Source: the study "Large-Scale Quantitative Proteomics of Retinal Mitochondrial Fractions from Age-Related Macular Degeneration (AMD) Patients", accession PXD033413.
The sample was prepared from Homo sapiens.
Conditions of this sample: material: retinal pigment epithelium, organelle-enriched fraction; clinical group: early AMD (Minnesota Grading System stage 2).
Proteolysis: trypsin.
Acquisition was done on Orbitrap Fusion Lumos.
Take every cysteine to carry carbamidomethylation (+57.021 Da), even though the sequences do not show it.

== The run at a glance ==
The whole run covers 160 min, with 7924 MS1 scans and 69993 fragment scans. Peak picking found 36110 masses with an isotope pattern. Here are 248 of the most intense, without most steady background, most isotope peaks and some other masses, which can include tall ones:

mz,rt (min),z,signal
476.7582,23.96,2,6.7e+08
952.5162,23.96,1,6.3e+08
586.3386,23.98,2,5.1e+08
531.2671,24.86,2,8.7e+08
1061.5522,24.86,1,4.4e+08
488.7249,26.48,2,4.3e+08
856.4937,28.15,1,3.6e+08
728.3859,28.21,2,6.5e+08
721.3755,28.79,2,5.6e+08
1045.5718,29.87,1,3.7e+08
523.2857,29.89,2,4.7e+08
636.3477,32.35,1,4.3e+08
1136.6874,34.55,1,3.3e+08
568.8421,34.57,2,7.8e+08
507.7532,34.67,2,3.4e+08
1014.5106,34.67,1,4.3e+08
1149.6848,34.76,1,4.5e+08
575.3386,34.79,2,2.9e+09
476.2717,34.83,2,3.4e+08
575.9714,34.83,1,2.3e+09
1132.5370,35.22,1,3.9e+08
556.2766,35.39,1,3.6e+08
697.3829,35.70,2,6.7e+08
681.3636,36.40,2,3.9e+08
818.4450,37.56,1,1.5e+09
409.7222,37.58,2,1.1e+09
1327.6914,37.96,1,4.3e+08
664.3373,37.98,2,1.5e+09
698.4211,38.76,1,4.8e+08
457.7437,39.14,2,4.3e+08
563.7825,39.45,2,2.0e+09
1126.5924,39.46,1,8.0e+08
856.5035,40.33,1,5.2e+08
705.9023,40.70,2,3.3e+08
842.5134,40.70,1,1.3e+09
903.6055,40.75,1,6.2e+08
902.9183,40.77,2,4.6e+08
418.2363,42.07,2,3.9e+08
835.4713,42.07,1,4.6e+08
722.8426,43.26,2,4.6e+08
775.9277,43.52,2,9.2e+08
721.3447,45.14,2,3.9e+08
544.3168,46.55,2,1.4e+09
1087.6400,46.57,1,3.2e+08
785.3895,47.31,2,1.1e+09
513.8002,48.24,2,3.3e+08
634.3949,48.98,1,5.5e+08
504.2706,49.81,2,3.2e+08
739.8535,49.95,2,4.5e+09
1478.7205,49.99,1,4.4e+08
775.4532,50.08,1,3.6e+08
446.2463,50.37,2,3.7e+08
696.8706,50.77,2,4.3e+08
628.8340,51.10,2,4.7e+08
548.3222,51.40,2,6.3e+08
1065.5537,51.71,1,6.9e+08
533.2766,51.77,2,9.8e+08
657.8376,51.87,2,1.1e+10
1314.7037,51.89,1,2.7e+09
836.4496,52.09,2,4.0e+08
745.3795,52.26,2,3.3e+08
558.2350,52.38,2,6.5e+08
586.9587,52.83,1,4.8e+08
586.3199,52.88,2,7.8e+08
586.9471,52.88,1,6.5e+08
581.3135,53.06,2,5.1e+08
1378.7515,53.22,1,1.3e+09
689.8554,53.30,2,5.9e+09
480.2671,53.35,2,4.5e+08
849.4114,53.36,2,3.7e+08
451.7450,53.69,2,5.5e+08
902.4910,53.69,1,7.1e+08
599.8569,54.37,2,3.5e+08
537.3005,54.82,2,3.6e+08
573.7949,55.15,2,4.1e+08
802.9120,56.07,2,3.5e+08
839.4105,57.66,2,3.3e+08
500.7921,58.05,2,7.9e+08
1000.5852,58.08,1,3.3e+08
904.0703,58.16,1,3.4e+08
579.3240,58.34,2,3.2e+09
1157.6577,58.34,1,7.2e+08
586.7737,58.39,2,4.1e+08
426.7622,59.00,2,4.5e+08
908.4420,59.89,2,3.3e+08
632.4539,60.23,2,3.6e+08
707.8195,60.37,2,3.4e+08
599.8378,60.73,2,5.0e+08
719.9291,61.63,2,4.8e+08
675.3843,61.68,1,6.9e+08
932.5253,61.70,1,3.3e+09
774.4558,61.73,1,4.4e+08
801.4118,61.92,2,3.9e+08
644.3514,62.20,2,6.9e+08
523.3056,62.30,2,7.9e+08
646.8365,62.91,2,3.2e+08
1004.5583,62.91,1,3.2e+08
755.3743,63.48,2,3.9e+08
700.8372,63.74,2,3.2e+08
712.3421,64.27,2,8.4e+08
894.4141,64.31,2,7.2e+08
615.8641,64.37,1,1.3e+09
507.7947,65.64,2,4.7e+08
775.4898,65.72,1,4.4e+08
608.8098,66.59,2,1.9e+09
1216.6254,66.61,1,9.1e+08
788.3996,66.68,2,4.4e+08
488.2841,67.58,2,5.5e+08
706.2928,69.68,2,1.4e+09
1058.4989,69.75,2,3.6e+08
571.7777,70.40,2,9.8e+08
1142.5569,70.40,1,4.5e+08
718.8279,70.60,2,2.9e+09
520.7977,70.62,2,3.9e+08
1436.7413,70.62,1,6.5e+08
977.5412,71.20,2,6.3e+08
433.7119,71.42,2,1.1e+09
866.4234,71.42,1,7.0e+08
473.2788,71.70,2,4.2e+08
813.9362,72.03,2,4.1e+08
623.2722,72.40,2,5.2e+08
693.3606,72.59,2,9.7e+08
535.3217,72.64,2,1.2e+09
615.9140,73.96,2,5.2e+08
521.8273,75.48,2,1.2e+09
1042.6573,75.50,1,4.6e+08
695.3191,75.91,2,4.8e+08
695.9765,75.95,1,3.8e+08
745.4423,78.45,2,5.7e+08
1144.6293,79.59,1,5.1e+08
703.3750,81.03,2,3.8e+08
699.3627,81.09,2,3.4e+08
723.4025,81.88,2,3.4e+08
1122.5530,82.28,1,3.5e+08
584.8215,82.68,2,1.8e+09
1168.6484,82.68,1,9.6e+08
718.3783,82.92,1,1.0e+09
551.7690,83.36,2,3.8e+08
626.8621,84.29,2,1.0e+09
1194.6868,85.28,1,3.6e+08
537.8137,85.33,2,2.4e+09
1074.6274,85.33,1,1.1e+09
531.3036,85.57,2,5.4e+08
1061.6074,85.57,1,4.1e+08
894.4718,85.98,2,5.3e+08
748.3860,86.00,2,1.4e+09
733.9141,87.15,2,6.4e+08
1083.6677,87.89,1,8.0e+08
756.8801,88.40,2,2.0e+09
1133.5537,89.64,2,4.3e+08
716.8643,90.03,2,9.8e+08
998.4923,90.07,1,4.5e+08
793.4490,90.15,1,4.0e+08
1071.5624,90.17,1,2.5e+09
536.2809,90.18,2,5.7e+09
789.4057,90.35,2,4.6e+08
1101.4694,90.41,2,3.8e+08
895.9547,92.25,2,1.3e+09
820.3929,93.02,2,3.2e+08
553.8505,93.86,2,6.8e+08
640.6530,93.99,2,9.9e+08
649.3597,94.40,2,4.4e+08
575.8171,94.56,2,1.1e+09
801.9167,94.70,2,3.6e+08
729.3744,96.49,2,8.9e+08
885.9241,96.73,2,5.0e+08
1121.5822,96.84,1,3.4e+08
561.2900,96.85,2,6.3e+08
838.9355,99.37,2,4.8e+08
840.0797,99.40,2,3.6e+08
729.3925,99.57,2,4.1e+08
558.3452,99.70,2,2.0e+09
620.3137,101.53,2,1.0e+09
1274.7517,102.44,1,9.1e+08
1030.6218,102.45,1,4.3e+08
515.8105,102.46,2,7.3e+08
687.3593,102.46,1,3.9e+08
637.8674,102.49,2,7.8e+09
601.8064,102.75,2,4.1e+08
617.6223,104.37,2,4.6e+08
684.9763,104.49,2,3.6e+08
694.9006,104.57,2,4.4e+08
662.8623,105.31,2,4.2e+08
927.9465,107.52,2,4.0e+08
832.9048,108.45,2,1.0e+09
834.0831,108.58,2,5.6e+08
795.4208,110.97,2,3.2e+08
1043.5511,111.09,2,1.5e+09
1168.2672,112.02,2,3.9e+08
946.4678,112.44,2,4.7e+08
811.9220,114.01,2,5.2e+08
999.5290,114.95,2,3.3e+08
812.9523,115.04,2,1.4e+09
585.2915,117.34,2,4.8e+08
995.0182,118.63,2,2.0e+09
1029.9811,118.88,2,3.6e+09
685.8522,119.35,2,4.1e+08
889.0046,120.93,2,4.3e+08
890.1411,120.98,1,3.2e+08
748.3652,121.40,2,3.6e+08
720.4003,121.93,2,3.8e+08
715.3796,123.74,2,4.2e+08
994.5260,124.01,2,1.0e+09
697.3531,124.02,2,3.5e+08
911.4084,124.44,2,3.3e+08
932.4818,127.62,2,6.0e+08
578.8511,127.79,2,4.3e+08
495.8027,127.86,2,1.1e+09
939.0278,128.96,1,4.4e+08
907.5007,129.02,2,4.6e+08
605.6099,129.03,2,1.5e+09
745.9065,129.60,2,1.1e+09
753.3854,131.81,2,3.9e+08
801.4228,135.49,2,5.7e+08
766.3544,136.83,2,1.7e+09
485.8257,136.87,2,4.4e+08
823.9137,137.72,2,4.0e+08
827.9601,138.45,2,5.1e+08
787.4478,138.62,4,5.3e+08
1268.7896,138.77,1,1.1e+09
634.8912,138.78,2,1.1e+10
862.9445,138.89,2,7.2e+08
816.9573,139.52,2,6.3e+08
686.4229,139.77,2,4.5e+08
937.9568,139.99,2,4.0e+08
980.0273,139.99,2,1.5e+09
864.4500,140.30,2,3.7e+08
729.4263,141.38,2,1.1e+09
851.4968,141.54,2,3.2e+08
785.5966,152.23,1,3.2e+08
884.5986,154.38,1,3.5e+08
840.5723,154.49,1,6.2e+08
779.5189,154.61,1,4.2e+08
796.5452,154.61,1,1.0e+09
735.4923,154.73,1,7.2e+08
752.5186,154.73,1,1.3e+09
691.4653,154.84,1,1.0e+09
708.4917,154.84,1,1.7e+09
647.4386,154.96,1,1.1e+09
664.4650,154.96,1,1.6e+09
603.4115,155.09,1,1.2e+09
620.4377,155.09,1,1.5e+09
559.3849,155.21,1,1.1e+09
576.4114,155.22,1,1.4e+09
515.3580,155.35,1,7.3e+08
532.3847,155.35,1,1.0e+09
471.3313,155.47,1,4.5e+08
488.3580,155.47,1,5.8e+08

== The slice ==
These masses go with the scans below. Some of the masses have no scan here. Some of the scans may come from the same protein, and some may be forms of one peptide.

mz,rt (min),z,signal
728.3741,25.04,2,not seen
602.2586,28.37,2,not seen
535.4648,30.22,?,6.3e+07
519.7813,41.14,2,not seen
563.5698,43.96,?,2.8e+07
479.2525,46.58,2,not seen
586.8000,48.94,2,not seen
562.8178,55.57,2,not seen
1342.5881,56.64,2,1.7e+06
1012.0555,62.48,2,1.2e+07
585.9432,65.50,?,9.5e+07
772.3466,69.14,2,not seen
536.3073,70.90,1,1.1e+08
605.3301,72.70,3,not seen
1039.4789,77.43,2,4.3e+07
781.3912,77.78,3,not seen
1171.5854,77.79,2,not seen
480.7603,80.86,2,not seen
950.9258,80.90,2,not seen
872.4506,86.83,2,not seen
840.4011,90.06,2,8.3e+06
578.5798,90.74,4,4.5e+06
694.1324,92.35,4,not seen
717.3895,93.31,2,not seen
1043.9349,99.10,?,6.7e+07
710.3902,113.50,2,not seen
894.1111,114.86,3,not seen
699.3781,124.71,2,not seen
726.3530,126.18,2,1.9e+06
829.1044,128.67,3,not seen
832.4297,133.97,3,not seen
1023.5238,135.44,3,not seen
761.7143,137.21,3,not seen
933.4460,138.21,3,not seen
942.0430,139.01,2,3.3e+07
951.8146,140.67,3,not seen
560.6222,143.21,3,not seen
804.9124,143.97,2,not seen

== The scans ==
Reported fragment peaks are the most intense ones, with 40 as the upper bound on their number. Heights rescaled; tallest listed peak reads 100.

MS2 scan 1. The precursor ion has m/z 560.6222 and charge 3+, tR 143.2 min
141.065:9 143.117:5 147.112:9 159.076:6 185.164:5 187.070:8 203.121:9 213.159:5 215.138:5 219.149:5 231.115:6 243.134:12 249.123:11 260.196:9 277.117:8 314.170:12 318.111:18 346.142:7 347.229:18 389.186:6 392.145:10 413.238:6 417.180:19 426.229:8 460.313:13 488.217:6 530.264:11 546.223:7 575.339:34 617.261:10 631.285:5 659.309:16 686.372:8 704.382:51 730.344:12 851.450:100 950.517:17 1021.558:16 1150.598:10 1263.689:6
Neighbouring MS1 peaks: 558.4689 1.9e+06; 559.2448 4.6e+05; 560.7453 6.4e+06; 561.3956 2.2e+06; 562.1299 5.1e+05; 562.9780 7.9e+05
Labelled peaks:
ion	m/z
y1	147.11
y2	260.20
y3	347.23
y4	460.31
y5	575.34
y6	704.38
y7	851.45
y7²⁺	426.23
y8	950.52
y9	1021.56
y10	1150.60
y11	1263.69
b2	187.07
b3	318.11
b4	417.18
b5	530.26
b6	659.31
b7	730.34
y6-H2O	686.37
a2	159.08
a4	389.19
internal VI-CO	185.16
internal MV-CO	203.12
internal VI	213.16
internal IE-CO	215.14
internal MV	231.12
internal IE	243.13
internal FE-CO	249.12
internal FE	277.12
internal IEA	314.17
internal DMV	346.14
internal FED	392.15
internal VIEA	413.24
Putative peptide: ADMVIEAVFEDLSLK (near certain)
From: Trifunctional enzyme subunit alpha, mitochondrial (HADHA, P40939)

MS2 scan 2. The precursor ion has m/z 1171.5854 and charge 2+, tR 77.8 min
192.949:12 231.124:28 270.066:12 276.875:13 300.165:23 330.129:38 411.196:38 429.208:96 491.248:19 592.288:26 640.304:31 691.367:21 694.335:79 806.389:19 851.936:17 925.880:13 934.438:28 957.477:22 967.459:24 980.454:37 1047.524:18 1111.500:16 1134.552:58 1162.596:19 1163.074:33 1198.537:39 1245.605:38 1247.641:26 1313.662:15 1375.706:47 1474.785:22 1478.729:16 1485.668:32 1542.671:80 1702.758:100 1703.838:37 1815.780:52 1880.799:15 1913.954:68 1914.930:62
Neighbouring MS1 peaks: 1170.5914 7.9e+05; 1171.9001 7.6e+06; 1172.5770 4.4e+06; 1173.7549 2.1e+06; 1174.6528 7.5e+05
Labelled peaks:
ion	m/z
y4	491.25
y5	592.29
y6	691.37
y7	806.39
y8	934.44
y9	1047.52
y10	1134.55
y11	1247.64
y12	1375.71
y13	1474.79
y15²⁺	851.94
y17	1913.95
y17²⁺	957.48
b3	300.17
b4	429.21
b6	640.30
b9	967.46
b4-H2O	411.20
precursor-H2O²⁺	1162.60
precursor-NH3²⁺	1163.07
Putative peptide: GNKEPNPMVQLSIQDVTQESK (near certain)
From: Extended synaptotagmin-1 (ESYT1, Q9BSJ8)
Likely co-fragmented peptide: EAEVVLCGGTESMSQAPYCVR, 2+, precursor 1172.02. Ions: b3 330.13, y5 694.34, y8 980.45, y9 1111.50, y16 1815.78

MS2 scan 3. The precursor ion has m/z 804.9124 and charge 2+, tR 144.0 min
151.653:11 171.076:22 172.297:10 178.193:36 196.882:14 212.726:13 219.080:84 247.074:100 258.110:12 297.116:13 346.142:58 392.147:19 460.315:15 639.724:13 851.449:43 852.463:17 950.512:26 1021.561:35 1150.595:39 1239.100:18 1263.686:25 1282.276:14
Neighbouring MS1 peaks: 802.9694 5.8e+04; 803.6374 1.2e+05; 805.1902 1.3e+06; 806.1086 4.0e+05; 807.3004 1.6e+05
Compared with scan 1, the neutral mass is about 71.03 Da lighter. Shared peaks include that scan's y4, y7, y8, y9, y10 and y11. Shifted by that mass: scan 1's b3 to 247.07 (b2 here), b4 to 346.14 (b3 here).
Labelled peaks:
ion	m/z
y4	460.32
y7	851.45
y8	950.51
y9	1021.56
y10	1150.60
y11	1263.69
b2	247.07
b3	346.14
a2	219.08
internal FED	392.15
Putative peptide: DMVIEAVFEDLSLK (near certain)
From: Trifunctional enzyme subunit alpha, mitochondrial (HADHA, P40939)

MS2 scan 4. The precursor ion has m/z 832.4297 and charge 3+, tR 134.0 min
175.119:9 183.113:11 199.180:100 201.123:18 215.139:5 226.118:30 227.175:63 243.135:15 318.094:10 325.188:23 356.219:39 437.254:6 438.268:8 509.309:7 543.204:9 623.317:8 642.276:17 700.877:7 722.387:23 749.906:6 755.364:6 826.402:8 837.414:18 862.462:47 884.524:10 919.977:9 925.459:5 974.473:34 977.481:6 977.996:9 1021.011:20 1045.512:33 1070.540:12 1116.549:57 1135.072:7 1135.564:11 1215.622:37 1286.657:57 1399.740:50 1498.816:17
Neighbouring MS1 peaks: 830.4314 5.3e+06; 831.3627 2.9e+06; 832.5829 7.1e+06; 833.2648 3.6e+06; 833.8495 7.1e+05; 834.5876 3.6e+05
Labelled peaks:
ion	m/z
y1	175.12
y3	437.25
y5	623.32
y6	722.39
y7	837.41
y8	974.47
y9	1045.51
y10	1116.55
y11	1215.62
y12	1286.66
y13	1399.74
y14	1498.82
y14²⁺	749.91
y16²⁺	862.46
y17²⁺	919.98
y18²⁺	977.48
y19²⁺	1021.01
y20²⁺	1070.54
y21²⁺	1135.07
b2	227.18
b3	356.22
a2	199.18
internal LE-CO	215.14
internal PQ	226.12
internal LE	243.14
internal SDD	318.09
internal PQV	325.19
internal PQVLA	509.31
y21²⁺ iso1	1135.56
Putative peptide: LLEVSDDPQVLAVAAHDVGEYVR (near certain)
From: V-type proton ATPase subunit H (ATP6V1H, Q9UI12)

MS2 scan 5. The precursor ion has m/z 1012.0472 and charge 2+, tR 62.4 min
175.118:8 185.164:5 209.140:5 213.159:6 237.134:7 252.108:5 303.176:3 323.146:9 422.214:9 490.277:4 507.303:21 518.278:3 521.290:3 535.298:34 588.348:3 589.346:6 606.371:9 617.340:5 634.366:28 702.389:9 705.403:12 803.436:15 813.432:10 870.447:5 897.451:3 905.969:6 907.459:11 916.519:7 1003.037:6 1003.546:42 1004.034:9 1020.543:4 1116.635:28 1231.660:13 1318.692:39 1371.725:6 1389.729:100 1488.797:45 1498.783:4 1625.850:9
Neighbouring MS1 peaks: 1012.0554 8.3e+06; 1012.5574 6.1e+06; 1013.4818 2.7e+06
Labelled peaks:
ion	m/z
y1	175.12
y2	303.18
y5	588.35
y7	702.39
y8	803.44
y9	916.52
y10	1003.55
y11	1116.64
y12	1231.66
y13	1318.69
y14	1389.73
y15	1488.80
y16	1625.85
y16²⁺	813.43
y17²⁺	870.45
y18²⁺	905.97
b2	213.16
b5	535.30
b6	634.37
b7	705.40
b9	907.46
b10	1020.54
y14-H2O	1371.73
y18-NH3²⁺	897.45
b6-NH3	617.34
a2	185.16
a5	507.30
a6	606.37
precursor-H2O²⁺	1003.04
internal HV-CO	209.14
internal HV	237.13
internal NH	252.11
internal ANH	323.15
internal VANH	422.21
Putative peptide: LVANHVASDISLTGGSVVQR (near certain)
From: Protein sel-1 homolog 1 (SEL1L, Q9UBV2)

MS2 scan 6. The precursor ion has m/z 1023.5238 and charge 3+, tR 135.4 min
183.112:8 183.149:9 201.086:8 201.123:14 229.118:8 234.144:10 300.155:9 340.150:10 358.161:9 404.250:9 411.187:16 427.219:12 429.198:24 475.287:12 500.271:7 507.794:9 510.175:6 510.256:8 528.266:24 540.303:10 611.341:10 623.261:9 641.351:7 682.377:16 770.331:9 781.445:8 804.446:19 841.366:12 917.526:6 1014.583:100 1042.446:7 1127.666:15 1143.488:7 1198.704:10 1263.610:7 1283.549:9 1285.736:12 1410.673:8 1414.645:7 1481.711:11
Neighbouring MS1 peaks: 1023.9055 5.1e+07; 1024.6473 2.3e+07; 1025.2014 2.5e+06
Labelled peaks:
ion	m/z
y2	234.14
y4	404.25
y5	475.29
y8	804.45
y9	917.53
y10	1014.58
y10²⁺	507.79
y11	1127.67
y12	1198.70
y13	1285.74
b2	229.12
b3	358.16
b4	429.20
b5	528.27
b6	641.35
b11	1263.61
b12	1410.67
b13	1481.71
b3-H2O	340.15
b4-H2O	411.19
b5-H2O	510.26
a2	201.12
a5	500.27
internal EA	201.09
internal VEA	300.16
internal PISE	427.22
internal PDHC	510.18
internal PISEI	540.30
internal PISEIA	611.34
internal PDHCI	623.26
internal PDHCIF	770.33
Putative peptide: EVEAVIPDHCIFASNTSALPISEIAAVSK (near certain)
From: Trifunctional enzyme subunit alpha, mitochondrial (HADHA, P40939)

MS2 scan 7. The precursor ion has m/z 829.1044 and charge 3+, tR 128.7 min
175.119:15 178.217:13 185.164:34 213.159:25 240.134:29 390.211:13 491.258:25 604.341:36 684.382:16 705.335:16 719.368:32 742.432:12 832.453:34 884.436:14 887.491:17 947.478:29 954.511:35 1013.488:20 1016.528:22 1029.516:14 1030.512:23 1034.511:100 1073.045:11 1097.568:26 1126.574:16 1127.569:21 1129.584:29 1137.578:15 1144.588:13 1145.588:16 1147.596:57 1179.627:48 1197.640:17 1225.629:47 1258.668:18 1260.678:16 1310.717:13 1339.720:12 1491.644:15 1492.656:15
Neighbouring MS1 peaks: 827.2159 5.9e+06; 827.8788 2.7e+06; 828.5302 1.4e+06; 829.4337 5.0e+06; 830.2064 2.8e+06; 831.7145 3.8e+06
Labelled peaks:
ion	m/z
y1	175.12
y3	390.21
y4	491.26
y5	604.34
y6	719.37
y7	832.45
y8	947.48
y9	1034.51
y10	1147.60
y11	1260.68
b2	213.16
b5	684.38
b10	1097.57
b11	1225.63
y10-H2O	1129.58
a2	185.16
a11	1197.64
Putative peptide: VLEWRPGSTAQILSDLDLTSQR (near certain)
From: Plexin-B2 (PLXNB2, O15031)

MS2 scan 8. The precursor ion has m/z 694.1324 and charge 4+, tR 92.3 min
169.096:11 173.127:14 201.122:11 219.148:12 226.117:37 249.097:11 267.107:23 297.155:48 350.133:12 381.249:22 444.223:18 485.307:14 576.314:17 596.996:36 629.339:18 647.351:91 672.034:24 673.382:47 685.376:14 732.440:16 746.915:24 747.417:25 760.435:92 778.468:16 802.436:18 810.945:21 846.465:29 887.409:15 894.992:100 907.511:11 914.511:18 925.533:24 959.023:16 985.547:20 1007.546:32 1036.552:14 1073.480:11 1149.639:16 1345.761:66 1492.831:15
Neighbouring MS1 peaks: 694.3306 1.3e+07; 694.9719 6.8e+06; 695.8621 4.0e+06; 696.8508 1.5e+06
Labelled peaks:
ion	m/z
y4	485.31
y6	778.47
y7	907.51
y8	1036.55
y9	1149.64
y11	1345.76
y11²⁺	673.38
y12	1492.83
y12²⁺	746.92
y13²⁺	810.95
y14²⁺	846.47
y15²⁺	894.99
y15³⁺	597.00
y17²⁺	959.02
y18²⁺	1007.55
y18³⁺	672.03
b2	267.11
b5	576.31
b6	647.35
b7	760.44
b9	914.51
b10	985.55
y13-NH3²⁺	802.44
b2-H2O	249.10
b6-H2O	629.34
a7	732.44
internal AP	169.10
internal PGA	226.12
internal PAQ	297.16
internal PVLA	381.25
internal PAQF	444.22
y12²⁺ iso1	747.42
Putative peptide: EHPVLALPGAPAQFPVLEEHRPLQK (near certain)
From: GDP-fucose protein O-fucosyltransferase 1 (POFUT1, Q9H488)

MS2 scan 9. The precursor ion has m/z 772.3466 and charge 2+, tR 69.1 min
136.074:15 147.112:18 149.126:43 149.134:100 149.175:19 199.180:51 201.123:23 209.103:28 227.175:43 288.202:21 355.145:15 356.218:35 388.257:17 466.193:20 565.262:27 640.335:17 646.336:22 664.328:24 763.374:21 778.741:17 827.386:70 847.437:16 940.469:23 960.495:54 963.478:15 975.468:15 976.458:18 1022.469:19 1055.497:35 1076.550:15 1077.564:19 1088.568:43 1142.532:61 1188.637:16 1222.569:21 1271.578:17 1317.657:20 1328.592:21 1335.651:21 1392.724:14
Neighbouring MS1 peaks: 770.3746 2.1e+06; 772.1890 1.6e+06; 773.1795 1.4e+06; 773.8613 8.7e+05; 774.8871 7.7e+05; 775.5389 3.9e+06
Labelled peaks:
ion	m/z
y3	466.19
y4	565.26
y5	664.33
y6	827.39
y7	940.47
y8	1055.50
y9	1142.53
y10	1271.58
y11	1328.59
imm(Y)	136.07
Putative peptide: SGAGESDIYVVMCR (near certain)
From: Isobutyryl-CoA dehydrogenase, mitochondrial (ACAD8, Q9UKU7)

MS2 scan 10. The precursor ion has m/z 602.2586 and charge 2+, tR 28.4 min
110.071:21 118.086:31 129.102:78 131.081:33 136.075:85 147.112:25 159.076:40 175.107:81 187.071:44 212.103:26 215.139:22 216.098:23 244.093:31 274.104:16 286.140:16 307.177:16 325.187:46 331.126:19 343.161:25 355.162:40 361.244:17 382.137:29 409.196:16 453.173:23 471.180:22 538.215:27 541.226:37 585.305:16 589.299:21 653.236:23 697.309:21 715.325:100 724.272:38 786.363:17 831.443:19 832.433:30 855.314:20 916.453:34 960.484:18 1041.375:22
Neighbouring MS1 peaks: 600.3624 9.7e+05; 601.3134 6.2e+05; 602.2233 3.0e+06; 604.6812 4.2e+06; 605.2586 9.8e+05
Labelled peaks:
ion	m/z
y1	118.09
y2	175.11
y8	715.33
y9	786.36
b2	159.08
b3	274.10
b4	331.13
y3-H2O	286.14
y4-H2O	343.16
y8-H2O	697.31
b6-H2O	471.18
a2	131.08
internal GSA	216.10
internal ADG	244.09
internal PAGE	355.16
internal PAGEGE	541.23
Putative peptide: SADGSAPAGEGEGV (near certain)
From: Large neutral amino acids transporter small subunit 1 (SLC7A5, Q01650)

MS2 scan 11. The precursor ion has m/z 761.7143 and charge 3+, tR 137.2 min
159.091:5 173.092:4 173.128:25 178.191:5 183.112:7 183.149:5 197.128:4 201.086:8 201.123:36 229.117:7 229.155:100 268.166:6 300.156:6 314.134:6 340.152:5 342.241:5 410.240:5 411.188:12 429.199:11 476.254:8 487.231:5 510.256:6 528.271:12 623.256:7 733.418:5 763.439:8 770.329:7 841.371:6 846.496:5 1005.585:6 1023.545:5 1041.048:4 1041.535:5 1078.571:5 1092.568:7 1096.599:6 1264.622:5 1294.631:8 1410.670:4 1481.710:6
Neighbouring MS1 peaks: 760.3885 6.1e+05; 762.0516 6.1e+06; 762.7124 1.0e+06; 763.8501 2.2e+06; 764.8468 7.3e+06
Against scan 6, this peptide measures about 785.43 Da lighter. Shared peaks include scan 6's b2, b4, b5, b12 and b13. Shifted by that mass: that scan's y10 to 229.16 (y2 here), y11 to 342.24 (y3 here).
Labelled peaks:
ion	m/z
y2	229.16
y3	342.24
b2	229.12
b4	429.20
b5	528.27
b12	1410.67
b13	1481.71
b3-H2O	340.15
b4-H2O	411.19
b5-H2O	510.26
a2	201.12
internal EA-CO	173.09
internal EA	201.09
internal VEA	300.16
internal PDHCIF	770.33
Putative peptide: EVEAVIPDHCIFASNTSALPI (very likely)
From: Trifunctional enzyme subunit alpha, mitochondrial (HADHA, P40939)

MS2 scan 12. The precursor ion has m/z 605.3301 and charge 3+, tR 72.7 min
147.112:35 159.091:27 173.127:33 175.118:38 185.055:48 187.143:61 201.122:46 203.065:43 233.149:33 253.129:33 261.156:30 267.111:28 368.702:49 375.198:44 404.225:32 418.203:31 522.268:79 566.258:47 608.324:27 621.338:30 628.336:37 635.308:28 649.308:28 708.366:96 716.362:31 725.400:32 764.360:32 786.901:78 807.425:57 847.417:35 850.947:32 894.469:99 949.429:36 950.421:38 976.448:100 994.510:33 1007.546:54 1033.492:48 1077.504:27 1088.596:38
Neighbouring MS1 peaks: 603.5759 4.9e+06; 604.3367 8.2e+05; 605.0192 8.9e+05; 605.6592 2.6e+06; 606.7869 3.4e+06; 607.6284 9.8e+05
Labelled peaks:
ion	m/z
y1	147.11
y2	261.16
y3	375.20
y4	522.27
y5	621.34
y6	708.37
y8	894.47
y11²⁺	608.32
y14²⁺	786.90
y15²⁺	850.95
b6²⁺	368.70
b7	807.43
b7²⁺	404.23
b9	1007.55
y4-NH3²⁺	253.13
b10-H2O	1088.60
internal LS-CO	173.13
internal LS	201.12
internal EH	267.11
Putative peptide: LKDIEHALSVSVFNNK (near certain)
From: Torsin-1A (TOR1A, O14656)

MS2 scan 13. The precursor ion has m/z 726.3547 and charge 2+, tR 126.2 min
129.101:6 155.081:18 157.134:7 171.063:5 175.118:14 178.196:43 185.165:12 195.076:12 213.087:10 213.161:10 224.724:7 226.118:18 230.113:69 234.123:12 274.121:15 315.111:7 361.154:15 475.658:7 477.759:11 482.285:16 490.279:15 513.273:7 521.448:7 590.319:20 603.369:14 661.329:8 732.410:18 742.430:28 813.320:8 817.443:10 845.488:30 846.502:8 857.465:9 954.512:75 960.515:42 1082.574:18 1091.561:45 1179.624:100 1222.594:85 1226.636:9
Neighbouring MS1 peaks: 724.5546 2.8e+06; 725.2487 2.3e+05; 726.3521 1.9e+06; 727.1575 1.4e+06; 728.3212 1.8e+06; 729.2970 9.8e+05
Labelled peaks:
ion	m/z
y1	175.12
y4	490.28
y5	603.37
y6	732.41
y7	845.49
y8	960.52
y9	1091.56
y10	1222.59
b2	230.11
b3	361.15
b2-NH3	213.09
Putative peptide: TQMMDLELAMLR (near certain)
From: Protein ITPRID2 (ITPRID2, P28290)

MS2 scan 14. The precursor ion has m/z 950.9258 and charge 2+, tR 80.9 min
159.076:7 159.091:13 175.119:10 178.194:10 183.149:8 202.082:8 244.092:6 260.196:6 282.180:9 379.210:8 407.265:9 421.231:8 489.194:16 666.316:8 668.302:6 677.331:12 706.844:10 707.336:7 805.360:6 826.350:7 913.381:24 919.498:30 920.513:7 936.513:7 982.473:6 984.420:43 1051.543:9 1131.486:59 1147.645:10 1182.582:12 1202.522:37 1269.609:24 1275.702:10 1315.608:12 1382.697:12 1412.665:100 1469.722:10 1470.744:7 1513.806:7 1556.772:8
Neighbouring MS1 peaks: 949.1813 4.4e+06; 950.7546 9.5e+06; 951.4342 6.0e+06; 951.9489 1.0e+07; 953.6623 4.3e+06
Labelled peaks: nothing assigned
Putative peptide: no reliable match

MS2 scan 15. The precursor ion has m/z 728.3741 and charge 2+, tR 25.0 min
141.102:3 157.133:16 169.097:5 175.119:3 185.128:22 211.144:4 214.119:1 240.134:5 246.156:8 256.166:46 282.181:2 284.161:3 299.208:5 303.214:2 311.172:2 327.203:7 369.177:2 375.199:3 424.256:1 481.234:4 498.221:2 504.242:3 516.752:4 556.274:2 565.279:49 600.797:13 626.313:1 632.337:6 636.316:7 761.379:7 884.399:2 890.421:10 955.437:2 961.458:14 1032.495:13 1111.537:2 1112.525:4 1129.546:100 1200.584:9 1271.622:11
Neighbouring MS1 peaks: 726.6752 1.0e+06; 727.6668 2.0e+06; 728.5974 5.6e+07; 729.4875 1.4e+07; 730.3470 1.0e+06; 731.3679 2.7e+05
Labelled peaks:
ion	m/z
y1	175.12
y2	246.16
y3	375.20
y4	504.24
y5	632.34
y6	761.38
y7	890.42
y8	961.46
y8²⁺	481.23
y9	1032.50
y9²⁺	516.75
y10	1129.55
y10²⁺	565.28
y11	1200.58
y11²⁺	600.80
y12	1271.62
y12²⁺	636.32
b2	185.13
b3	256.17
b4	327.20
b5	424.26
y10-H2O	1111.54
y10-NH3	1112.53
y10-H2O²⁺	556.27
a2	157.13
a4	299.21
internal AP-CO	141.10
internal AP	169.10
internal AAP	240.13
internal AAPA	311.17
internal PAAE	369.18
internal PAAEE	498.22
internal PAAEEK	626.31
Putative peptide: ALAAPAAEEKEEAR (near certain)
From: Large neutral amino acids transporter small subunit 1 (SLC7A5, Q01650)

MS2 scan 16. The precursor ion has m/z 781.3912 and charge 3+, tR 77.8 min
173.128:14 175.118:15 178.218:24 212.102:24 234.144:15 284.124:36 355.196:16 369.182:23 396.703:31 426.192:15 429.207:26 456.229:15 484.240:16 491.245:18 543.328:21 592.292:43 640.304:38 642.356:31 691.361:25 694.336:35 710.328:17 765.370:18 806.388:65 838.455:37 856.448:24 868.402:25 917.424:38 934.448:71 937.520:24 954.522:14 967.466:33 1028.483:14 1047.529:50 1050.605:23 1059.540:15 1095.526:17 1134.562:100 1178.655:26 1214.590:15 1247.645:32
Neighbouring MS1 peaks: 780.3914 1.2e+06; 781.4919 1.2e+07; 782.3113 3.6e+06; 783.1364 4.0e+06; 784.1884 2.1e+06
The same neutral mass as scan 2, in a different charge state and at about the same time. Shared peaks include that scan's y4, y5, y6, y7, y8, y9, y10 and y11.
Labelled peaks:
ion	m/z
y2	234.14
y4	491.25
y5	592.29
y6	691.36
y7	806.39
y8	934.45
y9	1047.53
y10	1134.56
y11	1247.65
b4	429.21
b6	640.30
b7²⁺	369.18
b8	868.40
b9	967.47
b9²⁺	484.24
b10	1095.53
y8-NH3	917.42
b8-NH3²⁺	426.19
internal PN	212.10
internal KEP	355.20
internal PMVQ	456.23
Putative peptide: GNKEPNPMVQLSIQDVTQESK (near certain)
From: Extended synaptotagmin-1 (ESYT1, Q9BSJ8)
Likely co-fragmented peptide: GPEVQLVAHSPWLK, 2+, precursor 780.93. Ions: b3 284.12, y4 543.33, y7 838.46, y8 937.52, y9 1050.61

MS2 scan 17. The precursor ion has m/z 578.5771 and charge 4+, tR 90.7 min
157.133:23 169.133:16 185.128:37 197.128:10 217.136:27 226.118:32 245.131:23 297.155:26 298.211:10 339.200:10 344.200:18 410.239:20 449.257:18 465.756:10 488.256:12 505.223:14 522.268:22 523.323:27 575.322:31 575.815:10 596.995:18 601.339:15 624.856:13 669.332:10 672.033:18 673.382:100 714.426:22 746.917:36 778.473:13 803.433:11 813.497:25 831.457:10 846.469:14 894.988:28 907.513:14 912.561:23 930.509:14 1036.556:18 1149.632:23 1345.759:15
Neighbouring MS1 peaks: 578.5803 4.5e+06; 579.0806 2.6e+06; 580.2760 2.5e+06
Against scan 8, this peptide measures about 462.22 Da lighter. Shared peaks include that scan's y9, y11, y11²⁺, y12²⁺, y14²⁺, y15²⁺, y15³⁺ and y18³⁺. Shifted by that mass: that scan's b6 to 185.13 (b2 here), b7 to 298.21 (b3 here), b10 to 523.32 (b6 here).
Labelled peaks:
ion	m/z
y6	778.47
y7	907.51
y8	1036.56
y9	1149.63
y9²⁺	575.32
y10²⁺	624.86
y11	1345.76
y11²⁺	673.38
y11³⁺	449.26
y12²⁺	746.92
y14²⁺	846.47
y15²⁺	894.99
y15³⁺	597.00
y16²⁺	930.51
y18³⁺	672.03
b2	185.13
b3	298.21
b6	523.32
a2	157.13
internal PV-CO	169.13
internal PV	197.13
internal PGA	226.12
internal FP	245.13
internal PAQ	297.16
internal PLQ	339.20
internal PGAPAQ	522.27
Putative peptide: LALPGAPAQFPVLEEHRPLQK (near certain)
From: GDP-fucose protein O-fucosyltransferase 1 (POFUT1, Q9H488)

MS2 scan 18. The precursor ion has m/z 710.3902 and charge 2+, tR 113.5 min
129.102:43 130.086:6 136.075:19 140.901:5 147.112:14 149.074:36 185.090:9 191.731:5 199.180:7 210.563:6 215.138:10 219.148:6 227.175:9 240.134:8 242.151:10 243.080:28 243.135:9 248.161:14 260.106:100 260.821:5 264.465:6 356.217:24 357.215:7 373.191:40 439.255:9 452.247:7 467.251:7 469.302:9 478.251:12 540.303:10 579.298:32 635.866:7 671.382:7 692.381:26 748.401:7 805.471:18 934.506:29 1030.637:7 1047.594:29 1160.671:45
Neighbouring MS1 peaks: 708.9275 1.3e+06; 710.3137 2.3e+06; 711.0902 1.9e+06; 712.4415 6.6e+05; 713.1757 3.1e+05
Labelled peaks:
ion	m/z
y2	248.16
y4	478.25
y5	579.30
y6	692.38
y7	805.47
y8	934.51
y9	1047.59
y10	1160.67
b2	260.11
b3	373.19
y11-H2O²⁺	635.87
b2-NH3	243.08
internal LL-CO	199.18
internal IT	215.14
internal LL	227.18
internal QL	242.15
internal LE	243.14
internal LLE	356.22
internal LLEI	469.30
Putative peptide: MQLLEIITTEKT (near certain)
From: Trifunctional enzyme subunit alpha, mitochondrial (HADHA, P40939)

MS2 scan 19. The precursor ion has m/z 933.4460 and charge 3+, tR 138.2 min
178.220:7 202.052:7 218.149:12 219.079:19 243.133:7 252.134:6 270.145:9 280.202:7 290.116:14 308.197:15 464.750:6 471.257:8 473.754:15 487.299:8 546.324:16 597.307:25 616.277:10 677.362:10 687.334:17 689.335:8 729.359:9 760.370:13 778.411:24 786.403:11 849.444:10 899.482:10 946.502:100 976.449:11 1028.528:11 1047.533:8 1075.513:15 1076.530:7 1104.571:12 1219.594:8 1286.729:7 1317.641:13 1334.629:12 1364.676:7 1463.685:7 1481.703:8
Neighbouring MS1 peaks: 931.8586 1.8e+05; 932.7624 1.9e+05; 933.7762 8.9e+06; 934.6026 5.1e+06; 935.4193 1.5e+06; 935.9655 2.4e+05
Labelled peaks:
ion	m/z
y2	218.15
y5	546.32
y6	677.36
y7	778.41
y8	849.44
y9	946.50
y9²⁺	473.75
y11	1104.57
y12	1219.59
y13	1334.63
y14	1481.70
b2	219.08
b3	290.12
b6	597.31
b7	760.37
b9	976.45
b10	1075.51
b12	1317.64
y9-H2O²⁺	464.75
y14-H2O	1463.69
internal LE	243.13
internal TPA-H2O	252.13
internal TPA	270.15
internal PPI	308.20
internal PPIY	471.26
internal PATMSQ	616.28
internal PPIYTD	687.33
Putative peptide: AM(+15.99)APPIYTDVLEFDDGTPATMSQIAK (near certain)
From: Cytochrome c1, heme protein, mitochondrial (CYC1, P08574)

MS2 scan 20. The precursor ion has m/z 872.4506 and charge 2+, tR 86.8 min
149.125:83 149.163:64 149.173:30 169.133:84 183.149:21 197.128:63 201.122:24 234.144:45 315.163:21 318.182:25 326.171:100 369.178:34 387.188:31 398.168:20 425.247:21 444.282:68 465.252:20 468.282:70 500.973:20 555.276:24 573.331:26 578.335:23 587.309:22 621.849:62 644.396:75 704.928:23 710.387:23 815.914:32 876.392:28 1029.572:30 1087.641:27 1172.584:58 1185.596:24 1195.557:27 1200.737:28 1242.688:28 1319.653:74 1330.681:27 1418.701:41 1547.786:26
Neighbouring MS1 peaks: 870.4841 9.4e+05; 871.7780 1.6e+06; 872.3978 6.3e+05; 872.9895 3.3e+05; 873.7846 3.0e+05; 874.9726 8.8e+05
Labelled peaks:
ion	m/z
y2	234.14
y4	444.28
y5	573.33
y6	710.39
y10	1172.58
y11	1319.65
y13	1547.79
b2	197.13
b3	326.17
b4	425.25
a2	169.13
Putative peptide: PVEVFSFDLHEPLSK (near certain)
From: Endosomal/lysosomal proton channel TMEM175 (TMEM175, Q9BSA9)

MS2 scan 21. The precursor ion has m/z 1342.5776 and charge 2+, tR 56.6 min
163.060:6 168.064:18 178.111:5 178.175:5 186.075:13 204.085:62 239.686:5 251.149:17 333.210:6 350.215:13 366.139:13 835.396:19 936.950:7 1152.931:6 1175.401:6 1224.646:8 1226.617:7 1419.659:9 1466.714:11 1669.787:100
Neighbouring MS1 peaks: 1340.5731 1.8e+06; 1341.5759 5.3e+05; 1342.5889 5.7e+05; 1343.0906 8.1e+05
Labelled peaks: nothing assigned
Putative peptide: unassigned

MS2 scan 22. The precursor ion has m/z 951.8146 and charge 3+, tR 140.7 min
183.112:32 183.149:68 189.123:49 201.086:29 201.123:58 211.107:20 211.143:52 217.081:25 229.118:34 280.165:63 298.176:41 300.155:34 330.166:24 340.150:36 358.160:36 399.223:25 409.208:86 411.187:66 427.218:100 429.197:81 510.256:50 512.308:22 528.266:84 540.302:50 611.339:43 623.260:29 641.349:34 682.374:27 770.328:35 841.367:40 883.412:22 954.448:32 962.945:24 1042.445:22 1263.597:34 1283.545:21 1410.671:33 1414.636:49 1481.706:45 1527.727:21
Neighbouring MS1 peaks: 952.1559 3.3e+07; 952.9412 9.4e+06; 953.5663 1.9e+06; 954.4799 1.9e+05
Compared with scan 6, the neutral mass is about 215.13 Da lighter. The peaks in common include that scan's b2, b3, b4, b5, b6, b11, b12 and b13. Moved by the same mass: scan 6's y4 to 189.12 (y2 here).
Labelled peaks:
ion	m/z
y2	189.12
b2	229.12
b3	358.16
b4	429.20
b5	528.27
b6	641.35
b11	1263.60
b12	1410.67
b13	1481.71
b2-H2O	211.11
b3-H2O	340.15
b4-H2O	411.19
b5-H2O	510.26
b16-H2O²⁺	883.41
b18-NH3²⁺	962.95
a2	201.12
a3	330.17
internal IP-CO	183.15
internal EA	201.09
internal IP	211.14
internal SE	217.08
internal PIS-H2O	280.17
internal PIS	298.18
internal VEA	300.16
internal VEAV	399.22
internal PISE	427.22
internal PISEI	540.30
internal PISEIA	611.34
internal PDHCI	623.26
internal PDHCIF	770.33
Putative peptide: EVEAVIPDHCIFASNTSALPISEIAAV (very likely)
From: Trifunctional enzyme subunit alpha, mitochondrial (HADHA, P40939)

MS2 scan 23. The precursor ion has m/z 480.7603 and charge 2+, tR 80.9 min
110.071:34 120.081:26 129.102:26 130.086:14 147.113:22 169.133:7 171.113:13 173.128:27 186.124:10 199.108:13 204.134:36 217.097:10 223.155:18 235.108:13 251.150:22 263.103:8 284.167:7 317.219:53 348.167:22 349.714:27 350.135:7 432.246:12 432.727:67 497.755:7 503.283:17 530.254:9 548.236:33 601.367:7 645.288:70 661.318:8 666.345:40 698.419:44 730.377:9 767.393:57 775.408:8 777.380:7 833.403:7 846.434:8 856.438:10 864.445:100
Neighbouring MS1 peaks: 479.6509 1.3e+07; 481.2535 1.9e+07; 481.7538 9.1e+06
Labelled peaks:
ion	m/z
y5	601.37
y6	698.42
y6²⁺	349.71
b2	263.10
a2	235.11
imm(F)	120.08
Putative peptide: FDPVRVDI (long shot) or PANVFLDGK (long shot)
From: Endoplasmic reticulum membrane protein complex subunit 7 (EMC7, Q9NPA0), if the peptide is right

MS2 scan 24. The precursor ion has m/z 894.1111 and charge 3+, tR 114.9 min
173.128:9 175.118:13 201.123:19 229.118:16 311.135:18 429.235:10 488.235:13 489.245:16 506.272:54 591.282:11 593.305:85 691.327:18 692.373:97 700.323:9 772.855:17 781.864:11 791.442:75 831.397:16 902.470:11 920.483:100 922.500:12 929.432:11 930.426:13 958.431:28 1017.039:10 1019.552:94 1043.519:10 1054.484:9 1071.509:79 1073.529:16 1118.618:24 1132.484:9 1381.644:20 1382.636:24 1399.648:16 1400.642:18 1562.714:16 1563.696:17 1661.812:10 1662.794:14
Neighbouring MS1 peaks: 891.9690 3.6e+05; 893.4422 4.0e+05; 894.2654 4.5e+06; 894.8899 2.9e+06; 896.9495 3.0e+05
Labelled peaks:
ion	m/z
y1	175.12
y4	506.27
y5	593.31
y6	692.37
y7	791.44
y8	920.48
y9	1019.55
y10	1118.62
b9	958.43
b10	1071.51
b14	1399.65
b14²⁺	700.32
b15	1562.71
b15²⁺	781.86
b16²⁺	831.40
y4-NH3	489.25
y8-H2O	902.47
b14-H2O	1381.64
b14-H2O²⁺	691.33
b15-H2O²⁺	772.86
a9	930.43
a10	1043.52
internal DI-CO	201.12
internal DI	229.12
internal PSGSYV	591.28
b14-H2O iso1	1382.64
b14 iso1	1400.64
Putative peptide: TDGSFVVHDIPSGSYVVEVVSPAYR (very likely)
From: Endoplasmic reticulum membrane protein complex subunit 7 (EMC7, Q9NPA0)

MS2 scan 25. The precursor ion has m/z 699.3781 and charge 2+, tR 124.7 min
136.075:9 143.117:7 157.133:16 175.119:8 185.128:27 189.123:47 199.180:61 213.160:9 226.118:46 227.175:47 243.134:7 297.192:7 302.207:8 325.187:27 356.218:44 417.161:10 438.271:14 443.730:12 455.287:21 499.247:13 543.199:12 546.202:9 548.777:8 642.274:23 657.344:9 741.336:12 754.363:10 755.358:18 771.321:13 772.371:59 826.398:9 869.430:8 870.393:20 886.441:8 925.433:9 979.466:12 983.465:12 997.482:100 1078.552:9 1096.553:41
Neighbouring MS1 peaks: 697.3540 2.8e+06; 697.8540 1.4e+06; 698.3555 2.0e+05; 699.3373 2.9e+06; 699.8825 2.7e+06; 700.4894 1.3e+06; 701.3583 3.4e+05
Relative to scan 4, the neutral mass is about 1097.53 Da lighter. Shared peaks include scan 4's b2 and b3. Moved by the same mass: scan 4's y13 to 302.21 (y3 here).
Labelled peaks:
ion	m/z
y2	189.12
y3	302.21
b2	227.18
b3	356.22
b4	455.29
b6	657.34
b7	772.37
b8	869.43
b9	997.48
b10	1096.55
b7-H2O	754.36
b9-H2O	979.47
a2	199.18
internal LA-CO	157.13
internal LA	185.13
internal VL	213.16
internal PQ	226.12
internal LE	243.13
internal PQV	325.19
internal VSDD	417.16
internal PQVL	438.27
Putative peptide: LLEVSDDPQVLAV (near certain)
From: V-type proton ATPase subunit H (ATP6V1H, Q9UI12)

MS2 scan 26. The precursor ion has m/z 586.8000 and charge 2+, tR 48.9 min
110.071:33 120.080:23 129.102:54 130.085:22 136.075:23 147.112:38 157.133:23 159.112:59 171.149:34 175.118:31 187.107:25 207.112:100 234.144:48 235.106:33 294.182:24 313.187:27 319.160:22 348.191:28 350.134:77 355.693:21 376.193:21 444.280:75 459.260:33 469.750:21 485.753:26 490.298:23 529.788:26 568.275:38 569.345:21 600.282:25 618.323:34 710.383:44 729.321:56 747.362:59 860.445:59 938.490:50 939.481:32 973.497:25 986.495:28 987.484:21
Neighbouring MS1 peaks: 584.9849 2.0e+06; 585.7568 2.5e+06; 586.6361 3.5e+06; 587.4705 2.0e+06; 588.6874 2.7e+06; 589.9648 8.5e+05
Against scan 20, the neutral mass is about 571.30 Da lighter. The peaks in common include that scan's y2, y4 and y6.
Labelled peaks:
ion	m/z
y1	147.11
y2	234.14
y4	444.28
y6	710.38
y6²⁺	355.69
y8	938.49
y8²⁺	469.75
b2	235.11
b3	350.13
b5	600.28
b6	729.32
y1-H2O	129.10
y1-NH3	130.09
a2	207.11
imm(H)	110.07
imm(F)	120.08
Putative peptide: SFDLHEPLSK (near certain)
From: Endosomal/lysosomal proton channel TMEM175 (TMEM175, Q9BSA9)

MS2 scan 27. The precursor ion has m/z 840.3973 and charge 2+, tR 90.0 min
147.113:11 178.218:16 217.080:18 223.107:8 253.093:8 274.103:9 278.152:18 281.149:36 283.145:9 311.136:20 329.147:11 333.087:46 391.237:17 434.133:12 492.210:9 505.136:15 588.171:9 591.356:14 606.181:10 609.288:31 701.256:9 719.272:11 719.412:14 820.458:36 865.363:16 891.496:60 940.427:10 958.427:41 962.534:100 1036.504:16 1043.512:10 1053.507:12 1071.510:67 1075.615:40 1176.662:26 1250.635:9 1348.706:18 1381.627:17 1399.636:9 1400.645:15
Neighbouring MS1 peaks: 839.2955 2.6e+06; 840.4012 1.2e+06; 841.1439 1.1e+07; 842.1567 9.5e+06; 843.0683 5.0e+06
Relative to scan 24, the neutral mass is about 1000.53 Da lighter. Shared peaks include scan 24's b9, b10 and b14.
Labelled peaks:
ion	m/z
y2	281.15
y6	609.29
b2	217.08
b3	274.10
b9	958.43
b10	1071.51
b14	1399.64
b10-H2O	1053.51
b14-H2O	1381.63
a10	1043.51
internal PSGS	329.15
internal PSGSY	492.21
b14 iso1	1400.65
Putative peptide: TDGSFVVHDIPSGSYV (very likely)
From: Endoplasmic reticulum membrane protein complex subunit 7 (EMC7, Q9NPA0)

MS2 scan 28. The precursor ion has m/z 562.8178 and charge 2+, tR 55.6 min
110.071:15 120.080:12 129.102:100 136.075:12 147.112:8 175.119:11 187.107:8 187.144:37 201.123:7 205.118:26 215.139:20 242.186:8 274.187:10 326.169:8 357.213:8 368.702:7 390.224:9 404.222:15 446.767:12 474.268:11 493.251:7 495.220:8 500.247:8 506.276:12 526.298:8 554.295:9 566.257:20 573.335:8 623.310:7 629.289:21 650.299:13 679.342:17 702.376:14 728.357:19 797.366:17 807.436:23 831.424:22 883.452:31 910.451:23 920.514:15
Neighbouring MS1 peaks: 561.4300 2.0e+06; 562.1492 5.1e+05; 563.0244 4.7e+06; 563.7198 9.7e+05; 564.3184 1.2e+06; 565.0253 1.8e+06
Compared with scan 12, the neutral mass is about 689.35 Da lighter. Recurring here: scan 12's b6²⁺, b7 and b7²⁺. Moved by the same mass, divided by the ion's charge: that scan's y8 to 205.12 (y2 here), y15²⁺ to 506.28 (y9²⁺ here).
Labelled peaks:
ion	m/z
y2	205.12
y5	526.30
y8	883.45
y9²⁺	506.28
b2	242.19
b3	357.21
b6²⁺	368.70
b7	807.44
b7²⁺	404.22
b8	920.51
y2-H2O	187.11
internal DIEH	495.22
imm(H)	110.07
Putative peptide: LKDIEHALSV (near certain)
From: Torsin-1A (TOR1A, O14656)

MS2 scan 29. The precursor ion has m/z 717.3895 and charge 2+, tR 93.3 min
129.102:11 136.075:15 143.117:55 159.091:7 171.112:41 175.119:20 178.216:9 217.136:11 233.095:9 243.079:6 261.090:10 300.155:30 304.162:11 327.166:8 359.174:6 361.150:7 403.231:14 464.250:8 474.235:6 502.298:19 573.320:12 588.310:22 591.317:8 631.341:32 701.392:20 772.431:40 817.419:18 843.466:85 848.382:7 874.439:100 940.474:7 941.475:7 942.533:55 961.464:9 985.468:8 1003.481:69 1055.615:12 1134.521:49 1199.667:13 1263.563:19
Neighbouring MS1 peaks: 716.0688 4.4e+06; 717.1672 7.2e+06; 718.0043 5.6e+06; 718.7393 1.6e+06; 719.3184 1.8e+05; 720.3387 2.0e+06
Labelled peaks:
ion	m/z
y1	175.12
y6	588.31
y7	701.39
y8	772.43
y9	843.47
y10	942.53
y11	1055.62
y13	1199.67
b6	591.32
b4-H2O	361.15
b5-H2O	474.24
internal ATGP	327.17
Putative peptide: FSGSLVAALSATGPR (near certain)
From: Endosomal/lysosomal proton channel TMEM175 (TMEM175, Q9BSA9)
Likely co-fragmented peptide: GLEMEGWEVVER, 2+, precursor 717.34. Ions: b2 171.11, b3 300.16, y2 304.16, y3 403.23, y4 502.30, y5 631.34, y6 817.42, y7 874.44, y8 1003.48, y9 1134.52, y10 1263.56

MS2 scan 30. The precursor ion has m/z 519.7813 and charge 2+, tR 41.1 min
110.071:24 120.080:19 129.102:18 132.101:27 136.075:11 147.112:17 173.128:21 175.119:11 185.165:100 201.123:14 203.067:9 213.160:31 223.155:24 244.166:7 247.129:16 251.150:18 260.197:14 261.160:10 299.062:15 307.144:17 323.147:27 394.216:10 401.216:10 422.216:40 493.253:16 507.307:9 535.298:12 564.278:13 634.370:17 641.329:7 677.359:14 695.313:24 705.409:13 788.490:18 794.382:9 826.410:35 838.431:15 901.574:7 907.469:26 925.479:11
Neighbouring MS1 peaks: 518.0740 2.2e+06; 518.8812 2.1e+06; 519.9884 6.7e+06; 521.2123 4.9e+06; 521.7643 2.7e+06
Compared with scan 5, the neutral mass is about 984.53 Da lighter. Shared peaks include that scan's b2, b5, b6, b7 and b9. Shifted by that mass: that scan's y11 to 132.10 (y1 here), y12 to 247.13 (y2 here), y16 to 641.33 (y6 here).
Labelled peaks:
ion	m/z
y1	132.10
y2	247.13
y6	641.33
y8	826.41
y9	925.48
b2	213.16
b5	535.30
b6	634.37
b7	705.41
b9	907.47
a2	185.17
a5	507.31
internal SD	203.07
internal ANH	323.15
internal VANH	422.22
imm(H)	110.07
Putative peptide: LVANHVASDI (near certain)
From: Protein sel-1 homolog 1 (SEL1L, Q9UBV2)

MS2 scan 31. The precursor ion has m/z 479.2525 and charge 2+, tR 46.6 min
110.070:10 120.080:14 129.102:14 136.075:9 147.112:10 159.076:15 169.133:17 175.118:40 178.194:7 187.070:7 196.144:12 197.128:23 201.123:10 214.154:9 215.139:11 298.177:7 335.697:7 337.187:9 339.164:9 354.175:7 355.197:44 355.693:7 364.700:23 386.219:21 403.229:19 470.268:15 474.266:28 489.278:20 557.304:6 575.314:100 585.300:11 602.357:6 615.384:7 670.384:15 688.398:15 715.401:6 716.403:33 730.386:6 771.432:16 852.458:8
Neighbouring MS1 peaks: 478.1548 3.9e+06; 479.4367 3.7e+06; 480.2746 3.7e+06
Labelled peaks:
ion	m/z
y1	175.12
y3	403.23
y4	474.27
y5	575.31
y6	688.40
y7	771.43
y7²⁺	386.22
b2	187.07
y5-H2O	557.30
y6-H2O	670.38
y6-H2O²⁺	335.70
a2	159.08
internal T(-18.01)L-CO	169.13
internal T(-18.01)L	197.13
internal LT	215.14
internal T(-18.01)LT	298.18
Putative peptide: DAT(-18.01)LTALDR (very likely)
From: Trifunctional enzyme subunit alpha, mitochondrial (HADHA, P40939)

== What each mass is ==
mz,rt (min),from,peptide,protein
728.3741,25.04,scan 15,ALAAPAAEEKEEAR,SLC7A5
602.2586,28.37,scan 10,SADGSAPAGEGEGV,SLC7A5
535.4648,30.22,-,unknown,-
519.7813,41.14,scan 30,LVANHVASDI,SEL1L
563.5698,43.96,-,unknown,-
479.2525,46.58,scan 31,DAT(-18.01)LTALDR,HADHA
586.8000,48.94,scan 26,SFDLHEPLSK,TMEM175
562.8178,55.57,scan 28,LKDIEHALSV,TOR1A
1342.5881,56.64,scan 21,unknown,-
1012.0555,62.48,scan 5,LVANHVASDISLTGGSVVQR,SEL1L
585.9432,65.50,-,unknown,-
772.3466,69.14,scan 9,SGAGESDIYVVMCR,ACAD8
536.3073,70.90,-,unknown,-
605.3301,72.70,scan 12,LKDIEHALSVSVFNNK,TOR1A
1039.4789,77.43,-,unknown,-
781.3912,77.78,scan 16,GNKEPNPMVQLSIQDVTQESK,ESYT1
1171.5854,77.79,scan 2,GNKEPNPMVQLSIQDVTQESK,ESYT1
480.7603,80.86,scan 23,FDPVRVDI (only a guess),"EMC7, if the peptide is right"
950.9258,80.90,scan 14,unknown,-
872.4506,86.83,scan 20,PVEVFSFDLHEPLSK,TMEM175
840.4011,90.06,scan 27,TDGSFVVHDIPSGSYV,EMC7
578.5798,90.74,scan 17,LALPGAPAQFPVLEEHRPLQK,POFUT1
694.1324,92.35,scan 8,EHPVLALPGAPAQFPVLEEHRPLQK,POFUT1
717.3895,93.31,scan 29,FSGSLVAALSATGPR,TMEM175
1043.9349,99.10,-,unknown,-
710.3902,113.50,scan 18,MQLLEIITTEKT,HADHA
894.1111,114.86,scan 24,TDGSFVVHDIPSGSYVVEVVSPAYR,EMC7
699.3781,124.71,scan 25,LLEVSDDPQVLAV,ATP6V1H
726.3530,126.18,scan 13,TQMMDLELAMLR,ITPRID2
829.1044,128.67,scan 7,VLEWRPGSTAQILSDLDLTSQR,PLXNB2
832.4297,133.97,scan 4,LLEVSDDPQVLAVAAHDVGEYVR,ATP6V1H
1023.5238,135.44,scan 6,EVEAVIPDHCIFASNTSALPISEIAAVSK,HADHA
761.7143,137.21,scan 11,EVEAVIPDHCIFASNTSALPI,HADHA
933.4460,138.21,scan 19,AM(+15.99)APPIYTDVLEFDDGTPATMSQIAK,CYC1
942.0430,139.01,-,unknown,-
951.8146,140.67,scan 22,EVEAVIPDHCIFASNTSALPISEIAAV,HADHA
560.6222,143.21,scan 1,ADMVIEAVFEDLSLK,HADHA
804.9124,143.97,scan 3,DMVIEAVFEDLSLK,HADHA

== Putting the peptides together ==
- Scans 1, 3, 6, 11, 18, 22 and 31: 7 peptides of Trifunctional enzyme subunit alpha, mitochondrial (HADHA, P40939). These scans cover residues 391-399, 441-455, 461-489 and 506-517 of its 763 residues.
- Scans 4 and 25: 2 peptides of V-type proton ATPase subunit H (ATP6V1H, Q9UI12). These scans cover residues 397-419 of its 483 residues.
- Scans 5 and 30: 2 peptides of Protein sel-1 homolog 1 (SEL1L, Q9UBV2). These scans cover residues 320-339 of its 794 residues.
- Scans 8 and 17: 2 peptides of GDP-fucose protein O-fucosyltransferase 1 (POFUT1, Q9H488). These scans cover residues 186-210 of its 388 residues.
- Scans 10 and 15: 2 peptides of Large neutral amino acids transporter small subunit 1 (SLC7A5, Q01650). These scans cover residues 10-23 and 31-44 of its 507 residues.
- Scans 12 and 28: 2 peptides of Torsin-1A (TOR1A, O14656). These scans cover residues 233-248 of its 332 residues.
- Scans 20, 26 and 29: 3 peptides of Endosomal/lysosomal proton channel TMEM175 (TMEM175, Q9BSA9). These scans cover residues 244-258 and 295-309 of its 504 residues.
- Scans 24 and 27: 2 peptides of Endoplasmic reticulum membrane protein complex subunit 7 (EMC7, Q9NPA0). These scans cover residues 80-104 of its 242 residues. Scan 23 may belong here too.